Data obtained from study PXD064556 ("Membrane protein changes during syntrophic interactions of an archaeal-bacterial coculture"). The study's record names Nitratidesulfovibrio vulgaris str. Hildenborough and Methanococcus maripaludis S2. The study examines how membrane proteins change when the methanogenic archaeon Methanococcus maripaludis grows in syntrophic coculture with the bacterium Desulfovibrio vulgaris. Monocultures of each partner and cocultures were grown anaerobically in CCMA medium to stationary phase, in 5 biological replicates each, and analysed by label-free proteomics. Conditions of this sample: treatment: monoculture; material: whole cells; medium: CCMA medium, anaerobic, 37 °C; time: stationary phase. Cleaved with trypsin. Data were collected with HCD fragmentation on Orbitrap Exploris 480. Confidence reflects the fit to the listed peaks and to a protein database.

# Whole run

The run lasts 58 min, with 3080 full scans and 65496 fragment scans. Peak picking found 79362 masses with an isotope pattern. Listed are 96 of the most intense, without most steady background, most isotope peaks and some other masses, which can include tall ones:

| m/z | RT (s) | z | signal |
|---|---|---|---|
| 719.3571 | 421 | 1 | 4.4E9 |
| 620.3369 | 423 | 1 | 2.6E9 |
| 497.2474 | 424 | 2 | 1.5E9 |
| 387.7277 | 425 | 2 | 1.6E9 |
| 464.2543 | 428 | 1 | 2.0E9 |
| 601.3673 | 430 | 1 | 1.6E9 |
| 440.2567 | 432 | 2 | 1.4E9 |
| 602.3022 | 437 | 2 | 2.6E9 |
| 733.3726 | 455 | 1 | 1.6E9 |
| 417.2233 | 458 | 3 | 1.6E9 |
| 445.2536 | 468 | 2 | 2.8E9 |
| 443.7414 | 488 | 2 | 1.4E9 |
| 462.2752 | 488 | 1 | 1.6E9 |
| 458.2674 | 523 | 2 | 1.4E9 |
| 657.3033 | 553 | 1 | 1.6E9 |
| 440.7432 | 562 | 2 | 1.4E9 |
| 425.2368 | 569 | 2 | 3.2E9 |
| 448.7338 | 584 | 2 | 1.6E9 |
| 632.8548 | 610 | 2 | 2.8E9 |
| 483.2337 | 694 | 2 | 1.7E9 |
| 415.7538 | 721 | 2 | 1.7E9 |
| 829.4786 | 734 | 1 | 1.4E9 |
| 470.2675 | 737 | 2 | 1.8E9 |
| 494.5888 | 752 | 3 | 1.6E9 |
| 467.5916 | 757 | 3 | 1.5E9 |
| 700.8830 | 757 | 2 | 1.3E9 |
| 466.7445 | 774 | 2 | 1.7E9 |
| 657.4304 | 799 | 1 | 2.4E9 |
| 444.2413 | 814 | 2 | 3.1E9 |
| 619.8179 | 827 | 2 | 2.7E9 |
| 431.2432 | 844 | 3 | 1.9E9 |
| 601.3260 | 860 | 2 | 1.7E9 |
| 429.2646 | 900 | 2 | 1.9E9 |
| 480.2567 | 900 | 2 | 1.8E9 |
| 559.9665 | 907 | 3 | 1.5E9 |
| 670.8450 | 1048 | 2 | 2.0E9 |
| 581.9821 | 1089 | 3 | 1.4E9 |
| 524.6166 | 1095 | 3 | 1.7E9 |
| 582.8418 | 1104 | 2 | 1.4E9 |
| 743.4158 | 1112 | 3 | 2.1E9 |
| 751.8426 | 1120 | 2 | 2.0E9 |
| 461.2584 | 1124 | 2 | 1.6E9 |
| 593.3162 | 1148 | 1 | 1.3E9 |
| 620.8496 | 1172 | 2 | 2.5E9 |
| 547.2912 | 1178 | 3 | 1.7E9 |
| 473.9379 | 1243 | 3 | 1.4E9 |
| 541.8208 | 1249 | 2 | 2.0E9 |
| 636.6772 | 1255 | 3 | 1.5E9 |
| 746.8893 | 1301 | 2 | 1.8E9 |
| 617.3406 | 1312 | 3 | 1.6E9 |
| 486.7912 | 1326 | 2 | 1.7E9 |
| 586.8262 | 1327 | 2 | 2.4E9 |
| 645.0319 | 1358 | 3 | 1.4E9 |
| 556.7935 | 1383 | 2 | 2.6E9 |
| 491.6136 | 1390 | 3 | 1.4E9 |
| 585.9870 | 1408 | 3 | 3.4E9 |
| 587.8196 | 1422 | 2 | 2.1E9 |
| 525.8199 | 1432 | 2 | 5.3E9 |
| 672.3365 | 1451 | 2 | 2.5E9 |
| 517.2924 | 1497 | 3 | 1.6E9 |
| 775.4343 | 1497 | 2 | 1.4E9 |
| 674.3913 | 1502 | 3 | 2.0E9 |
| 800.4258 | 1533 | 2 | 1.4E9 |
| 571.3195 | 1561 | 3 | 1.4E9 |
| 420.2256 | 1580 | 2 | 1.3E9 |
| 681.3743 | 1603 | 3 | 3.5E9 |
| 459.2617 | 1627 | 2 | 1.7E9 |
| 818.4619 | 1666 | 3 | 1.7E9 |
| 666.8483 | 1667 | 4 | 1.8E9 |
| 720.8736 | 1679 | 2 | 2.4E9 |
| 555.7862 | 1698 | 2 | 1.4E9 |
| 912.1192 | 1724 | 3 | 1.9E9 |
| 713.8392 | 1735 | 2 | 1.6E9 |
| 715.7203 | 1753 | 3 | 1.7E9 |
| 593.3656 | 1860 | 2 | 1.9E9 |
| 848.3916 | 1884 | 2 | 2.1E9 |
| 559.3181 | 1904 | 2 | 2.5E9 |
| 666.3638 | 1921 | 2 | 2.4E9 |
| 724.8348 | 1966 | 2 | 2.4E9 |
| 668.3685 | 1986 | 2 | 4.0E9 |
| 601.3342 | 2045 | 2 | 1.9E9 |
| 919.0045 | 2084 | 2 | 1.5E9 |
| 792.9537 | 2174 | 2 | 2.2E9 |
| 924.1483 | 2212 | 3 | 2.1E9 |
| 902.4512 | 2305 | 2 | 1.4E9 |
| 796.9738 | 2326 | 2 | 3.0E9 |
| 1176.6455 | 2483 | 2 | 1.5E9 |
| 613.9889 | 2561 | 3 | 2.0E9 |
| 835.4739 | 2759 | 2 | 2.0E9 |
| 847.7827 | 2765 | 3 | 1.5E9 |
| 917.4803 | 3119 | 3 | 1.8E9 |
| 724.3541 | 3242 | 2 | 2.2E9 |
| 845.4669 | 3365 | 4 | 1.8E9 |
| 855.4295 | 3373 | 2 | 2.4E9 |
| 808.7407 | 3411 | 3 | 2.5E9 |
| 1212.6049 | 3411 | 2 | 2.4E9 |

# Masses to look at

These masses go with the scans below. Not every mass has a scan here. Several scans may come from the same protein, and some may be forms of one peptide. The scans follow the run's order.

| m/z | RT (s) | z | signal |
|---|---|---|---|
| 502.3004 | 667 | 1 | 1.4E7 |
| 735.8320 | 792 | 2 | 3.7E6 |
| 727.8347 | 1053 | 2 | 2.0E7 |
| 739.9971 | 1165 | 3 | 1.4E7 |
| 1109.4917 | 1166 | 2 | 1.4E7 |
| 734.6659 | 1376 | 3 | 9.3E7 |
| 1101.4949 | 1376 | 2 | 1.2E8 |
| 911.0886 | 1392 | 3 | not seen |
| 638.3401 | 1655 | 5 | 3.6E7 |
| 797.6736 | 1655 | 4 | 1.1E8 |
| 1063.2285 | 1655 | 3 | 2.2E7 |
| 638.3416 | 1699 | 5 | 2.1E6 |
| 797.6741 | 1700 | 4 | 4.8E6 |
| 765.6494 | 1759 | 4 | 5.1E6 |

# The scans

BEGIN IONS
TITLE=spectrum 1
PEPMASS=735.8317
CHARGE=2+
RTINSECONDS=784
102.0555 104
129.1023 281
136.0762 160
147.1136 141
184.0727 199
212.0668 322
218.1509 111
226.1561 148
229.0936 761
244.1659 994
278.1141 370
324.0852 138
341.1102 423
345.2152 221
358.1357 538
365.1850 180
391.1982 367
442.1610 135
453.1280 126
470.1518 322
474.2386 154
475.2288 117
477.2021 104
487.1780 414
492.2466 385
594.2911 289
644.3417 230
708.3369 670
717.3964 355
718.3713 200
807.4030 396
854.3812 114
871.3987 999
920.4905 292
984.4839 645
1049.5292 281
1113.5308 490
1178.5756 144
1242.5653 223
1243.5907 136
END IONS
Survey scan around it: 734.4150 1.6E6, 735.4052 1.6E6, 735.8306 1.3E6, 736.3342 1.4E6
Peptide matches:
1) NNEELYNTQM(ox)AK: firm, 99%
From: Cell division protein FtsZ (ftsz2, Q6LX52)
Fragment assignments:
m/z 102.0555: immonium E
m/z 129.1023: y1-H2O
m/z 136.0762: immonium Y
m/z 147.1136: y1
m/z 212.0668: b2-NH3
m/z 218.1509: y2
m/z 229.0936: b2
m/z 278.1141: YN internal
m/z 341.1102: b3-NH3
m/z 358.1357: b3
m/z 365.1850: y3
m/z 391.1982: LYN internal
m/z 470.1518: b4-NH3
m/z 487.1780: b4
m/z 492.2466: LYNT internal
m/z 594.2911: y5
m/z 644.3417: y6-CH4SO
m/z 708.3369: y6
m/z 807.4030: y7-CH4SO
m/z 854.3812: y7-NH3
m/z 871.3987: y7
m/z 920.4905: y8-CH4SO
m/z 984.4839: y8
m/z 1049.5292: y9-CH4SO
m/z 1113.5308: y9
m/z 1178.5756: y10-CH4SO
m/z 1242.5653: y10

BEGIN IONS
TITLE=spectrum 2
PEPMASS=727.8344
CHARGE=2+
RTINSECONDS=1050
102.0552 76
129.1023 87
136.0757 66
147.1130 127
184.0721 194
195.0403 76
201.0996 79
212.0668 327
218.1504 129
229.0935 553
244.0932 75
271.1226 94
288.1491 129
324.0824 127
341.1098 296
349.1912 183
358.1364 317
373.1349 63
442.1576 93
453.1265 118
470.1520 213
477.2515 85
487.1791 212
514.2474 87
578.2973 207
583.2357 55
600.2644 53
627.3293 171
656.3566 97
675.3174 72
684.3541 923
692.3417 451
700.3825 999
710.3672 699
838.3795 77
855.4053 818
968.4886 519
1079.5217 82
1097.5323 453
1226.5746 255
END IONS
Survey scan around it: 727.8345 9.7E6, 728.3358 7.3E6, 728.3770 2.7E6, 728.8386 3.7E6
Compared with scan 1, the neutral mass is about 15.99 Da lighter. Shared peaks include scan 1's b2, b3, b4, y1 and y2. Shifted by that mass: that scan's y3 to 349.1912, y5 to 578.2973, y6 to 692.3417, y7 to 855.4053, y8 to 968.4886.
Peptide matches:
1) NNEELYNTQMAK: firm, 99%
From: Cell division protein FtsZ (ftsz2, Q6LX52)
Fragment assignments:
m/z 102.0552: immonium E
m/z 129.1023: y1-H2O
m/z 136.0757: immonium Y
m/z 147.1130: y1
m/z 201.0996: a2
m/z 212.0668: b2-NH3
m/z 218.1504: y2
m/z 229.0935: b2
m/z 244.0932: NE internal
m/z 341.1098: b3-NH3
m/z 349.1912: y3
m/z 358.1364: b3
m/z 373.1349: NEE internal
m/z 470.1520: b4-NH3
m/z 477.2515: y4
m/z 487.1791: b4
m/z 578.2973: y5
m/z 583.2357: b5-NH3
m/z 600.2644: b5
m/z 675.3174: y6-NH3
m/z 692.3417: y6
m/z 838.3795: y7-NH3
m/z 855.4053: y7
m/z 968.4886: y8
m/z 1079.5217: y9-H2O
m/z 1097.5323: y9
m/z 1226.5746: y10

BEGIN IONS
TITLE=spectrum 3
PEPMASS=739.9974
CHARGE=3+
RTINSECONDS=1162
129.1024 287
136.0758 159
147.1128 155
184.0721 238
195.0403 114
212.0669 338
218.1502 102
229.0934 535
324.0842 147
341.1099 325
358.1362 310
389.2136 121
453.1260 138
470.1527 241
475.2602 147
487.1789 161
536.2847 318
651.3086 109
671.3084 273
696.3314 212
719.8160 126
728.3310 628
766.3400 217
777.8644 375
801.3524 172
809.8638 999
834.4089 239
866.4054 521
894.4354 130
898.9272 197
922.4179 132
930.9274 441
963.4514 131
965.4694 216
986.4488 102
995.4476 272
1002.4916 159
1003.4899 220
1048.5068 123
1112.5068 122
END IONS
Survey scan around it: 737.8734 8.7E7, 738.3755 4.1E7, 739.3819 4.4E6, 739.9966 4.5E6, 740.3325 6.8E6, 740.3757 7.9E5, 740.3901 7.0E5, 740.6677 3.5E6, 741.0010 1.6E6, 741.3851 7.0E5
Against scan 1, this peptide measures about 747.32 Da heavier. The peaks in common include scan 1's b2, b3, b4, y1 and y2. Shifted by that mass: that scan's y3 to 1112.5068 (y10 here).
Peptide matches:
1) NNEELYNTQM(ox)AKDDFGNAK: firm, 99%
From: Cell division protein FtsZ (ftsz2, Q6LX52)
Fragment assignments:
m/z 129.1024: y1-H2O
m/z 136.0758: immonium Y
m/z 147.1128: y1
m/z 212.0669: b2-NH3
m/z 218.1502: y2
m/z 229.0934: b2
m/z 341.1099: b3-NH3
m/z 358.1362: b3
m/z 389.2136: y4
m/z 470.1527: b4-NH3
m/z 487.1789: b4
m/z 536.2847: y5
m/z 651.3086: y6
m/z 671.3084: y12++
m/z 696.3314: y13-CH4SO++
m/z 719.8160: y13-NH3++
m/z 728.3310: y13++
m/z 766.3400: y7
m/z 777.8644: y14-CH4SO++
m/z 801.3524: y14-NH3++
m/z 809.8638: y14++
m/z 834.4089: y15-CH4SO++
m/z 866.4054: y15++
m/z 894.4354: y8
m/z 898.9272: y16-CH4SO++
m/z 922.4179: y16-NH3++
m/z 930.9274: y16++
m/z 963.4514: y17-CH4SO++
m/z 965.4694: y9
m/z 986.4488: y17-H2O++
m/z 995.4476: y17++
m/z 1048.5068: y10-CH4SO
m/z 1112.5068: y10

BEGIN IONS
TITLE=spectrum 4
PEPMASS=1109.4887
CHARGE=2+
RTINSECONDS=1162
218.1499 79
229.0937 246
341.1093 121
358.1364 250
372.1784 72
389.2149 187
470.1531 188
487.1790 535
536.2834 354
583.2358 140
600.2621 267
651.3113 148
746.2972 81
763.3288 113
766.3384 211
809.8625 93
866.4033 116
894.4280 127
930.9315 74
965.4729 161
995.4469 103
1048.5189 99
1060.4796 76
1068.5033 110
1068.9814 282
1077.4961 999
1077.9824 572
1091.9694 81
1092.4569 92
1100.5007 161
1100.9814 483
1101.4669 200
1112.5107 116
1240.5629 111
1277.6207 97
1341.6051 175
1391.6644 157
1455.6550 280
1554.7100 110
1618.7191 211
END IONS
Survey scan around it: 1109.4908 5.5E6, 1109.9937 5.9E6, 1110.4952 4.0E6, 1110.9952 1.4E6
The same neutral mass as scan 3, at another charge and at about the same time. Shared peaks include scan 3's y7, y8, y9, y10, y14++, y15++, y16++ and y17++.
Peptide matches:
1) NNEELYNTQM(ox)AKDDFGNAK: firm, 99%
From: Cell division protein FtsZ (ftsz2, Q6LX52)
Fragment assignments:
m/z 218.1499: y2
m/z 229.0937: b2
m/z 341.1093: b3-NH3
m/z 358.1364: b3
m/z 372.1784: EEL internal
m/z 389.2149: y4
m/z 470.1531: b4-NH3
m/z 487.1790: b4
m/z 536.2834: y5
m/z 583.2358: b5-NH3
m/z 600.2621: b5
m/z 651.3113: y6
m/z 746.2972: b6-NH3
m/z 763.3288: b6
m/z 766.3384: y7
m/z 809.8625: y14++
m/z 866.4033: y15++
m/z 894.4280: y8
m/z 930.9315: y16++
m/z 965.4729: y9
m/z 995.4469: y17++
m/z 1077.4961: precursor-CH4SO++
m/z 1100.9814: precursor-NH3++
m/z 1112.5107: y10
m/z 1240.5629: y11
m/z 1277.6207: y12-CH4SO
m/z 1341.6051: y12
m/z 1391.6644: y13-CH4SO
m/z 1455.6550: y13
m/z 1618.7191: y14

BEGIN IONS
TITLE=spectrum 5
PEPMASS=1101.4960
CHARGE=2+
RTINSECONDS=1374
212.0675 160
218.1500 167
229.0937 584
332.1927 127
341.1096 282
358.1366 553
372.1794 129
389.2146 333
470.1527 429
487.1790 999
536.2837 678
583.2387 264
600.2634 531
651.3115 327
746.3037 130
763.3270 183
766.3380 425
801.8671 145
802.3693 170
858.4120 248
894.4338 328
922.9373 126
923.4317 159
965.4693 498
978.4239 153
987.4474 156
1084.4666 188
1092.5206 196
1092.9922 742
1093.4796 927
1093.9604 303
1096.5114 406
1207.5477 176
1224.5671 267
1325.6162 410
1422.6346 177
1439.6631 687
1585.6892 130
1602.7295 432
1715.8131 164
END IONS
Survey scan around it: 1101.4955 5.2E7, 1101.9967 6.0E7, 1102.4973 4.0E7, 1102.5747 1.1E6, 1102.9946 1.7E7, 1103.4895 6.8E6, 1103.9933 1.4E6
Against scan 4, this peptide measures about 15.99 Da lighter. Shared peaks include scan 4's b6, y2, y4, y5, y6, y7, y8 and y9. Shifted by that mass: scan 4's y10 to 1096.5114, y11 to 1224.5671, y12 to 1325.6162, y13 to 1439.6631, y14 to 1602.7295.
Peptide matches:
1) NNEELYNTQMAKDDFGNAK: firm, 99%
From: Cell division protein FtsZ (ftsz2, Q6LX52)
Fragment assignments:
m/z 212.0675: b2-NH3
m/z 218.1500: y2
m/z 229.0937: b2
m/z 332.1927: y3
m/z 341.1096: b3-NH3
m/z 358.1366: b3
m/z 372.1794: EEL internal
m/z 389.2146: y4
m/z 470.1527: b4-NH3
m/z 487.1790: b4
m/z 536.2837: y5
m/z 583.2387: b5-NH3
m/z 600.2634: b5
m/z 651.3115: y6
m/z 746.3037: b6-NH3
m/z 763.3270: b6
m/z 766.3380: y7
m/z 801.8671: y14++
m/z 802.3693: y14++ 13C
m/z 858.4120: y15++
m/z 894.4338: y8
m/z 922.9373: y16++
m/z 923.4317: y16++ 13C
m/z 965.4693: y9
m/z 978.4239: b8
m/z 987.4474: y17++
m/z 1096.5114: y10
m/z 1207.5477: y11-NH3
m/z 1224.5671: y11
m/z 1325.6162: y12
m/z 1422.6346: y13-NH3
m/z 1439.6631: y13
m/z 1585.6892: y14-NH3
m/z 1602.7295: y14
m/z 1715.8131: y15

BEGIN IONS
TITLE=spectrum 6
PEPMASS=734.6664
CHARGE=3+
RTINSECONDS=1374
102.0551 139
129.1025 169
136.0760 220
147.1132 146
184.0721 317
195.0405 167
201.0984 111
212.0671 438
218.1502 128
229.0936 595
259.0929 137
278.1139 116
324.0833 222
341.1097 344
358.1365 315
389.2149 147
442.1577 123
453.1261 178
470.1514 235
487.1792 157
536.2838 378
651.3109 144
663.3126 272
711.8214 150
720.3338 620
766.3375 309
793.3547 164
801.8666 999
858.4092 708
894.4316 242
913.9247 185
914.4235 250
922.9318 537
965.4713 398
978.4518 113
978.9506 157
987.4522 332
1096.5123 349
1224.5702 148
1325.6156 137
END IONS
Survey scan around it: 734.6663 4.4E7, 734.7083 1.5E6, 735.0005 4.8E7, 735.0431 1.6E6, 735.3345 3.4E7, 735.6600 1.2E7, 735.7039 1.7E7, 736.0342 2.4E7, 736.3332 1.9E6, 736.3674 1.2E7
Same neutral mass as scan 5, in a different charge state and at about the same time. Recurring here: that scan's y9, y10, y11, y12, y14++, y15++, y16++ and y17++.
Peptide matches:
1) NNEELYNTQMAKDDFGNAK: firm, 99%
From: Cell division protein FtsZ (ftsz2, Q6LX52)
Fragment assignments:
m/z 102.0551: immonium E
m/z 129.1025: y1-H2O
m/z 136.0760: immonium Y
m/z 147.1132: y1
m/z 201.0984: a2
m/z 212.0671: b2-NH3
m/z 218.1502: y2
m/z 229.0936: b2
m/z 259.0929: EE internal
m/z 278.1139: YN internal
m/z 341.1097: b3-NH3
m/z 358.1365: b3
m/z 389.2149: y4
m/z 470.1514: b4-NH3
m/z 487.1792: b4
m/z 536.2838: y5
m/z 651.3109: y6
m/z 663.3126: y12++
m/z 711.8214: y13-NH3++
m/z 720.3338: y13++
m/z 766.3375: y7
m/z 793.3547: y14-NH3++
m/z 801.8666: y14++
m/z 858.4092: y15++
m/z 894.4316: y8
m/z 913.9247: y16-H2O++
m/z 914.4235: y16-NH3++
m/z 922.9318: y16++
m/z 965.4713: y9
m/z 978.4518: y17-H2O++
m/z 978.9506: y17-H2O++ 13C
m/z 987.4522: y17++
m/z 1096.5123: y10
m/z 1224.5702: y11
m/z 1325.6156: y12

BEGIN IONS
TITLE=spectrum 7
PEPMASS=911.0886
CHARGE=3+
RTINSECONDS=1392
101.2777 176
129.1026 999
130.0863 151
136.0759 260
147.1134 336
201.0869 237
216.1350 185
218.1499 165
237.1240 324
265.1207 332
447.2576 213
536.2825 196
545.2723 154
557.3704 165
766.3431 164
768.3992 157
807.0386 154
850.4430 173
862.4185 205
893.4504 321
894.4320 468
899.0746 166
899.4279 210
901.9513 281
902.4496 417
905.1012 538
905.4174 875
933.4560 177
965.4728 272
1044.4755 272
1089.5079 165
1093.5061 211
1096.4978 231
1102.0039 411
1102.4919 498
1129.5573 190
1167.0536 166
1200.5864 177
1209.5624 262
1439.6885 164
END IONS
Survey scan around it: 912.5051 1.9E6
Against scan 5, the neutral mass is about 529.27 Da heavier. Recurring here: that scan's y2, y5, y7, y8, y9 and y10.
Peptide matches:
1) EALSKN(deam)NEELYNTQMAKDDFGNAK: good, 90%
2) EALSKNN(deam)EELYNTQMAKDDFGNAK: speculative, 5%
Localization is not certain.
From: Cell division protein FtsZ (ftsz2, Q6LX52)
Fragment assignments under the best match:
m/z 129.1026: y1-H2O
m/z 130.0863: y1-NH3
m/z 136.0759: immonium Y
m/z 147.1134: y1
m/z 201.0869: b2
m/z 216.1350: SK internal
m/z 218.1499: y2
m/z 536.2825: y5
m/z 766.3431: y7
m/z 894.4320: y8
m/z 905.1012: precursor-H2O+++
m/z 905.4174: precursor-NH3+++
m/z 965.4728: y9
m/z 1044.4755: y18++
m/z 1089.5079: b19-H2O++
m/z 1096.4978: y10
m/z 1102.0039: y19++
m/z 1129.5573: b10
m/z 1209.5624: y21++

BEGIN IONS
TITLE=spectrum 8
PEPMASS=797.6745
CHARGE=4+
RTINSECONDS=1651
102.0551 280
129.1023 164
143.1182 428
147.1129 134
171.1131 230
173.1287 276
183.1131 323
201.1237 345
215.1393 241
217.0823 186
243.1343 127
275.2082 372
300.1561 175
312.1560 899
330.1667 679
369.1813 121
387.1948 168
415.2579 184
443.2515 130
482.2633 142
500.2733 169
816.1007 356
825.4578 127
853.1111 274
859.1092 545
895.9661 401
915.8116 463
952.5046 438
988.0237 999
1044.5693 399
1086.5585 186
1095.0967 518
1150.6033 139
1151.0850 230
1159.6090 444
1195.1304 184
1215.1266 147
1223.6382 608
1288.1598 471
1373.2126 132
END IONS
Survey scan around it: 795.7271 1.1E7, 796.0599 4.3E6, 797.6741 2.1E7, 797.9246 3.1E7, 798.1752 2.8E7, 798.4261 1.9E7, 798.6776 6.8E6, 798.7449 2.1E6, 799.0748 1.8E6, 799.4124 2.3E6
Peptide matches:
1) LSEIGIEGAETIAINTDKQHLEHINADKK: firm, 99%
From: Cell division protein FtsZ (ftsz2, Q6LX52)
Fragment assignments:
m/z 102.0551: immonium E
m/z 129.1023: y1-H2O
m/z 143.1182: IG-CO internal
m/z 147.1129: y1
m/z 171.1131: IG internal
m/z 173.1287: a2
m/z 183.1131: b2-H2O
m/z 201.1237: b2
m/z 215.1393: TI internal
m/z 217.0823: SE internal
m/z 243.1343: EI internal
m/z 275.2082: y2
m/z 300.1561: EIG internal
m/z 312.1560: b3-H2O
m/z 330.1667: b3
m/z 415.2579: a4
m/z 443.2515: b4
m/z 482.2633: b5-H2O
m/z 500.2733: b5
m/z 816.1007: y22+++
m/z 825.4578: y7
m/z 859.1092: y23+++
m/z 895.9661: y15++
m/z 915.8116: y25+++
m/z 952.5046: y16++
m/z 988.0237: y17++
m/z 1044.5693: y18++
m/z 1095.0967: y19++
m/z 1150.6033: y20-H2O++
m/z 1159.6090: y20++
m/z 1195.1304: y21++
m/z 1215.1266: y22-NH3++
m/z 1223.6382: y22++
m/z 1288.1598: y23++
m/z 1373.2126: y25++

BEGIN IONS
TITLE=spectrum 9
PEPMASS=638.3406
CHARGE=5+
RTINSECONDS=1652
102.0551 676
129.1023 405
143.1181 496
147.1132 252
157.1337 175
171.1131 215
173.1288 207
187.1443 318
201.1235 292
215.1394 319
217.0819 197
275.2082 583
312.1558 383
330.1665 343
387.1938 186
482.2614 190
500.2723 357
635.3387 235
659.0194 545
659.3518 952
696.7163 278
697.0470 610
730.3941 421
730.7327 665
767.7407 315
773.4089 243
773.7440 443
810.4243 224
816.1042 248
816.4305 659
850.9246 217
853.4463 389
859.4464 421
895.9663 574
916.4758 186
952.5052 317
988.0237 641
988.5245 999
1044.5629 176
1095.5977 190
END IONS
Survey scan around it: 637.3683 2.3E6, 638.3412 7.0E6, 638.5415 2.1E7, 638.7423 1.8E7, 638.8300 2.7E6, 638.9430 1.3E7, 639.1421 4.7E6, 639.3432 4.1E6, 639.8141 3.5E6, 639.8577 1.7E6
The same neutral mass as scan 8, at another charge and at about the same time. The peaks in common include that scan's b3, b5, y1, y2, y15++, y16++, y17++ and y18++.
Peptide matches:
1) LSEIGIEGAETIAINTDKQHLEHINADKK: good, 90%
From: Cell division protein FtsZ (ftsz2, Q6LX52)
Fragment assignments:
m/z 102.0551: immonium E
m/z 129.1023: y1-H2O
m/z 143.1181: IG-CO internal
m/z 147.1132: y1
m/z 171.1131: IG internal
m/z 173.1288: a2
m/z 187.1443: TI-CO internal
m/z 201.1235: b2
m/z 215.1394: TI internal
m/z 217.0819: SE internal
m/z 275.2082: y2
m/z 312.1558: b3-H2O
m/z 330.1665: b3
m/z 482.2614: b5-H2O
m/z 500.2723: b5
m/z 635.3387: y16+++
m/z 659.0194: y17+++
m/z 659.3518: y17+++ 13C
m/z 696.7163: y18+++
m/z 697.0470: y18+++ 13C
m/z 730.3941: y19+++
m/z 730.7327: y19+++ 13C
m/z 773.4089: y20+++
m/z 773.7440: y20+++ 13C
m/z 895.9663: y15++
m/z 952.5052: y16++
m/z 988.0237: y17++
m/z 988.5245: y17++ 13C
m/z 1044.5629: y18++

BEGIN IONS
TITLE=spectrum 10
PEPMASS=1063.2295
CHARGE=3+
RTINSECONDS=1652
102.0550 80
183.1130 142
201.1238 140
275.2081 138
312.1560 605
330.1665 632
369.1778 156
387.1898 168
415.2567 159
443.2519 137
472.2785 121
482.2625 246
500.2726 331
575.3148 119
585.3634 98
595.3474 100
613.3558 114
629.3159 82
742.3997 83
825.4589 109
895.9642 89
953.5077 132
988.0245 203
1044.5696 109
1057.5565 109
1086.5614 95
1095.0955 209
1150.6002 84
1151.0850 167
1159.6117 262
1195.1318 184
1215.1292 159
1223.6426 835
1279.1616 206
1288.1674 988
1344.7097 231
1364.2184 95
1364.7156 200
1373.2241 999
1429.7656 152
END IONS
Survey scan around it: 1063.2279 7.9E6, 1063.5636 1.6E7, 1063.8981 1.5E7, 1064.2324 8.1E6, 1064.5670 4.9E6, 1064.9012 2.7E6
Same neutral mass as scan 9, in a different charge state and at about the same time. The peaks in common include that scan's b2, b3, b5, y2, y15++, y17++ and y18++.
Peptide matches:
1) LSEIGIEGAETIAINTDKQHLEHINADKK: firm, 99%
From: Cell division protein FtsZ (ftsz2, Q6LX52)
Fragment assignments:
m/z 102.0550: immonium E
m/z 183.1130: b2-H2O
m/z 201.1238: b2
m/z 275.2081: y2
m/z 312.1560: b3-H2O
m/z 330.1665: b3
m/z 387.1898: SEIG internal
m/z 415.2567: a4
m/z 443.2519: b4
m/z 472.2785: a5
m/z 482.2625: b5-H2O
m/z 500.2726: b5
m/z 575.3148: y5
m/z 585.3634: a6
m/z 595.3474: b6-H2O
m/z 613.3558: b6
m/z 742.3997: b7
m/z 825.4589: y7
m/z 895.9642: y15++
m/z 953.5077: y26+++
m/z 988.0245: y17++
m/z 1044.5696: y18++
m/z 1057.5565: precursor-NH3+++
m/z 1095.0955: y19++
m/z 1150.6002: y20-H2O++
m/z 1151.0850: y20-NH3++
m/z 1159.6117: y20++
m/z 1195.1318: y21++
m/z 1215.1292: y22-NH3++
m/z 1223.6426: y22++
m/z 1279.1616: y23-H2O++
m/z 1288.1674: y23++
m/z 1344.7097: y24++
m/z 1364.2184: b25++
m/z 1364.7156: y25-NH3++
m/z 1373.2241: y25++
m/z 1429.7656: y26++

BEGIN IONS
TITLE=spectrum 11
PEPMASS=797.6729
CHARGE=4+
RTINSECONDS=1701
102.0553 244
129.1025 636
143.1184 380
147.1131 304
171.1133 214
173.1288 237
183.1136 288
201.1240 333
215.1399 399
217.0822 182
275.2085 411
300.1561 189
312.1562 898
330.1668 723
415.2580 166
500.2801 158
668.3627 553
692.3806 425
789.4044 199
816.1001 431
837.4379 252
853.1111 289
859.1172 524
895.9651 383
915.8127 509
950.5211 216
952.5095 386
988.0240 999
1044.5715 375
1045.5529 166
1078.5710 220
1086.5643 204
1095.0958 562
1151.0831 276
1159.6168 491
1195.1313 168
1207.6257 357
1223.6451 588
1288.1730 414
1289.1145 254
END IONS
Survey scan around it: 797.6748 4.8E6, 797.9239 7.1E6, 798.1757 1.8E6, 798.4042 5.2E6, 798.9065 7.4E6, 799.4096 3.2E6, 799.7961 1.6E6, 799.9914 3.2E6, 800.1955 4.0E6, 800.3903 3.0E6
The same neutral mass as scan 9, at another charge. Recurring here: scan 9's b3, b5, y1, y2, y15++, y16++, y17++ and y18++.
Peptide matches:
1) LSEIGIEGAETIAINTDKQHLEHINADKK: firm, 99%
From: Cell division protein FtsZ (ftsz2, Q6LX52)
Fragment assignments:
m/z 102.0553: immonium E
m/z 129.1025: y1-H2O
m/z 143.1184: IG-CO internal
m/z 147.1131: y1
m/z 171.1133: IG internal
m/z 173.1288: a2
m/z 183.1136: b2-H2O
m/z 201.1240: b2
m/z 215.1399: TI internal
m/z 217.0822: SE internal
m/z 275.2085: y2
m/z 300.1561: EIG internal
m/z 312.1562: b3-H2O
m/z 330.1668: b3
m/z 500.2801: b5
m/z 816.1001: y22+++
m/z 859.1172: y23+++
m/z 895.9651: y15++
m/z 915.8127: y25+++
m/z 952.5095: y16++
m/z 988.0240: y17++
m/z 1044.5715: y18++
m/z 1086.5643: y19-NH3++
m/z 1095.0958: y19++
m/z 1151.0831: y20-NH3++
m/z 1159.6168: y20++
m/z 1195.1313: y21++
m/z 1223.6451: y22++
m/z 1288.1730: y23++

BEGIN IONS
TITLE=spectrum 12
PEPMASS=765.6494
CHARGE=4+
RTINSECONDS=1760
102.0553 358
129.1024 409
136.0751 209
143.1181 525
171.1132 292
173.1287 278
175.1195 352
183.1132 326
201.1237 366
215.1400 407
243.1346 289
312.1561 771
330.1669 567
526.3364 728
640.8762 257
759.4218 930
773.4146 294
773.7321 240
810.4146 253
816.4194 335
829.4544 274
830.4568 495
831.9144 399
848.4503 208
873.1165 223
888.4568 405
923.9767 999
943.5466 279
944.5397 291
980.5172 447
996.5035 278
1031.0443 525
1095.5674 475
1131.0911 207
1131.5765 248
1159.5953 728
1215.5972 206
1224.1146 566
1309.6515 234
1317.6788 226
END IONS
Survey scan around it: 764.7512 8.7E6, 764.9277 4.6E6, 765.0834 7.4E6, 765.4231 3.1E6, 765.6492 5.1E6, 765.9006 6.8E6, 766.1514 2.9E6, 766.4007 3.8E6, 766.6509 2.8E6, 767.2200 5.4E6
Against scan 11, this peptide measures about 128.09 Da lighter. Shared peaks include that scan's b2 and b3. Moved by the same mass, divided by the ion's charge: that scan's y15++ to 831.9144 (y14++ here), y16++ to 888.4568 (y15++ here), y17++ to 923.9767 (y16++ here), y18++ to 980.5172 (y17++ here), y19++ to 1031.0443 (y18++ here).
Peptide matches:
1) LSEIGIEGAETIAINTDKQHLEHINADK: good, 90%
From: Cell division protein FtsZ (ftsz2, Q6LX52)
Fragment assignments:
m/z 102.0553: immonium E
m/z 129.1024: y1-H2O
m/z 143.1181: IG-CO internal
m/z 171.1132: IG internal
m/z 173.1287: a2
m/z 183.1132: b2-H2O
m/z 201.1237: b2
m/z 215.1400: TI internal
m/z 243.1346: EI internal
m/z 312.1561: b3-H2O
m/z 330.1669: b3
m/z 816.4194: y22+++
m/z 831.9144: y14++
m/z 873.1165: y24+++
m/z 888.4568: y15++
m/z 923.9767: y16++
m/z 980.5172: y17++
m/z 1031.0443: y18++
m/z 1095.5674: y19++
m/z 1131.0911: y20++
m/z 1159.5953: y21++
m/z 1215.5972: y22-NH3++
m/z 1224.1146: y22++

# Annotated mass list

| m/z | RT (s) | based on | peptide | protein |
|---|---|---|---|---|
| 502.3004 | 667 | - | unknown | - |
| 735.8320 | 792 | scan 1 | NNEELYNTQM(ox)AK | ftsz2 |
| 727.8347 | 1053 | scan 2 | NNEELYNTQMAK | ftsz2 |
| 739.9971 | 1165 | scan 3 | NNEELYNTQM(ox)AKDDFGNAK | ftsz2 |
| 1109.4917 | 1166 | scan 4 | NNEELYNTQM(ox)AKDDFGNAK | ftsz2 |
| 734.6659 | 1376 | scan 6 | NNEELYNTQMAKDDFGNAK | ftsz2 |
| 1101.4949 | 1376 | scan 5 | NNEELYNTQMAKDDFGNAK | ftsz2 |
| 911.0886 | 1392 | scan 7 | EALSKN(deam)NEELYNTQMAKDDFGNAK (site uncertain) | ftsz2 |
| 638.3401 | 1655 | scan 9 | LSEIGIEGAETIAINTDKQHLEHINADKK | ftsz2 |
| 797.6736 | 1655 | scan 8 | LSEIGIEGAETIAINTDKQHLEHINADKK | ftsz2 |
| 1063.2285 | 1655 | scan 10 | LSEIGIEGAETIAINTDKQHLEHINADKK | ftsz2 |
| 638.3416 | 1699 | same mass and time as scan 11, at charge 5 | LSEIGIEGAETIAINTDKQHLEHINADKK | ftsz2 |
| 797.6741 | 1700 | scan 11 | LSEIGIEGAETIAINTDKQHLEHINADKK | ftsz2 |
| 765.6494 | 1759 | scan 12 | LSEIGIEGAETIAINTDKQHLEHINADK | ftsz2 |

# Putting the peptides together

- Scans 1, 2, 3, 4, 5, 6, 7, 8, 9, 10, 11 and 12: 5 peptides of Cell division protein FtsZ (ftsz2, Q6LX52). These scans cover residues 6-29 and 46-74 of its 365 residues.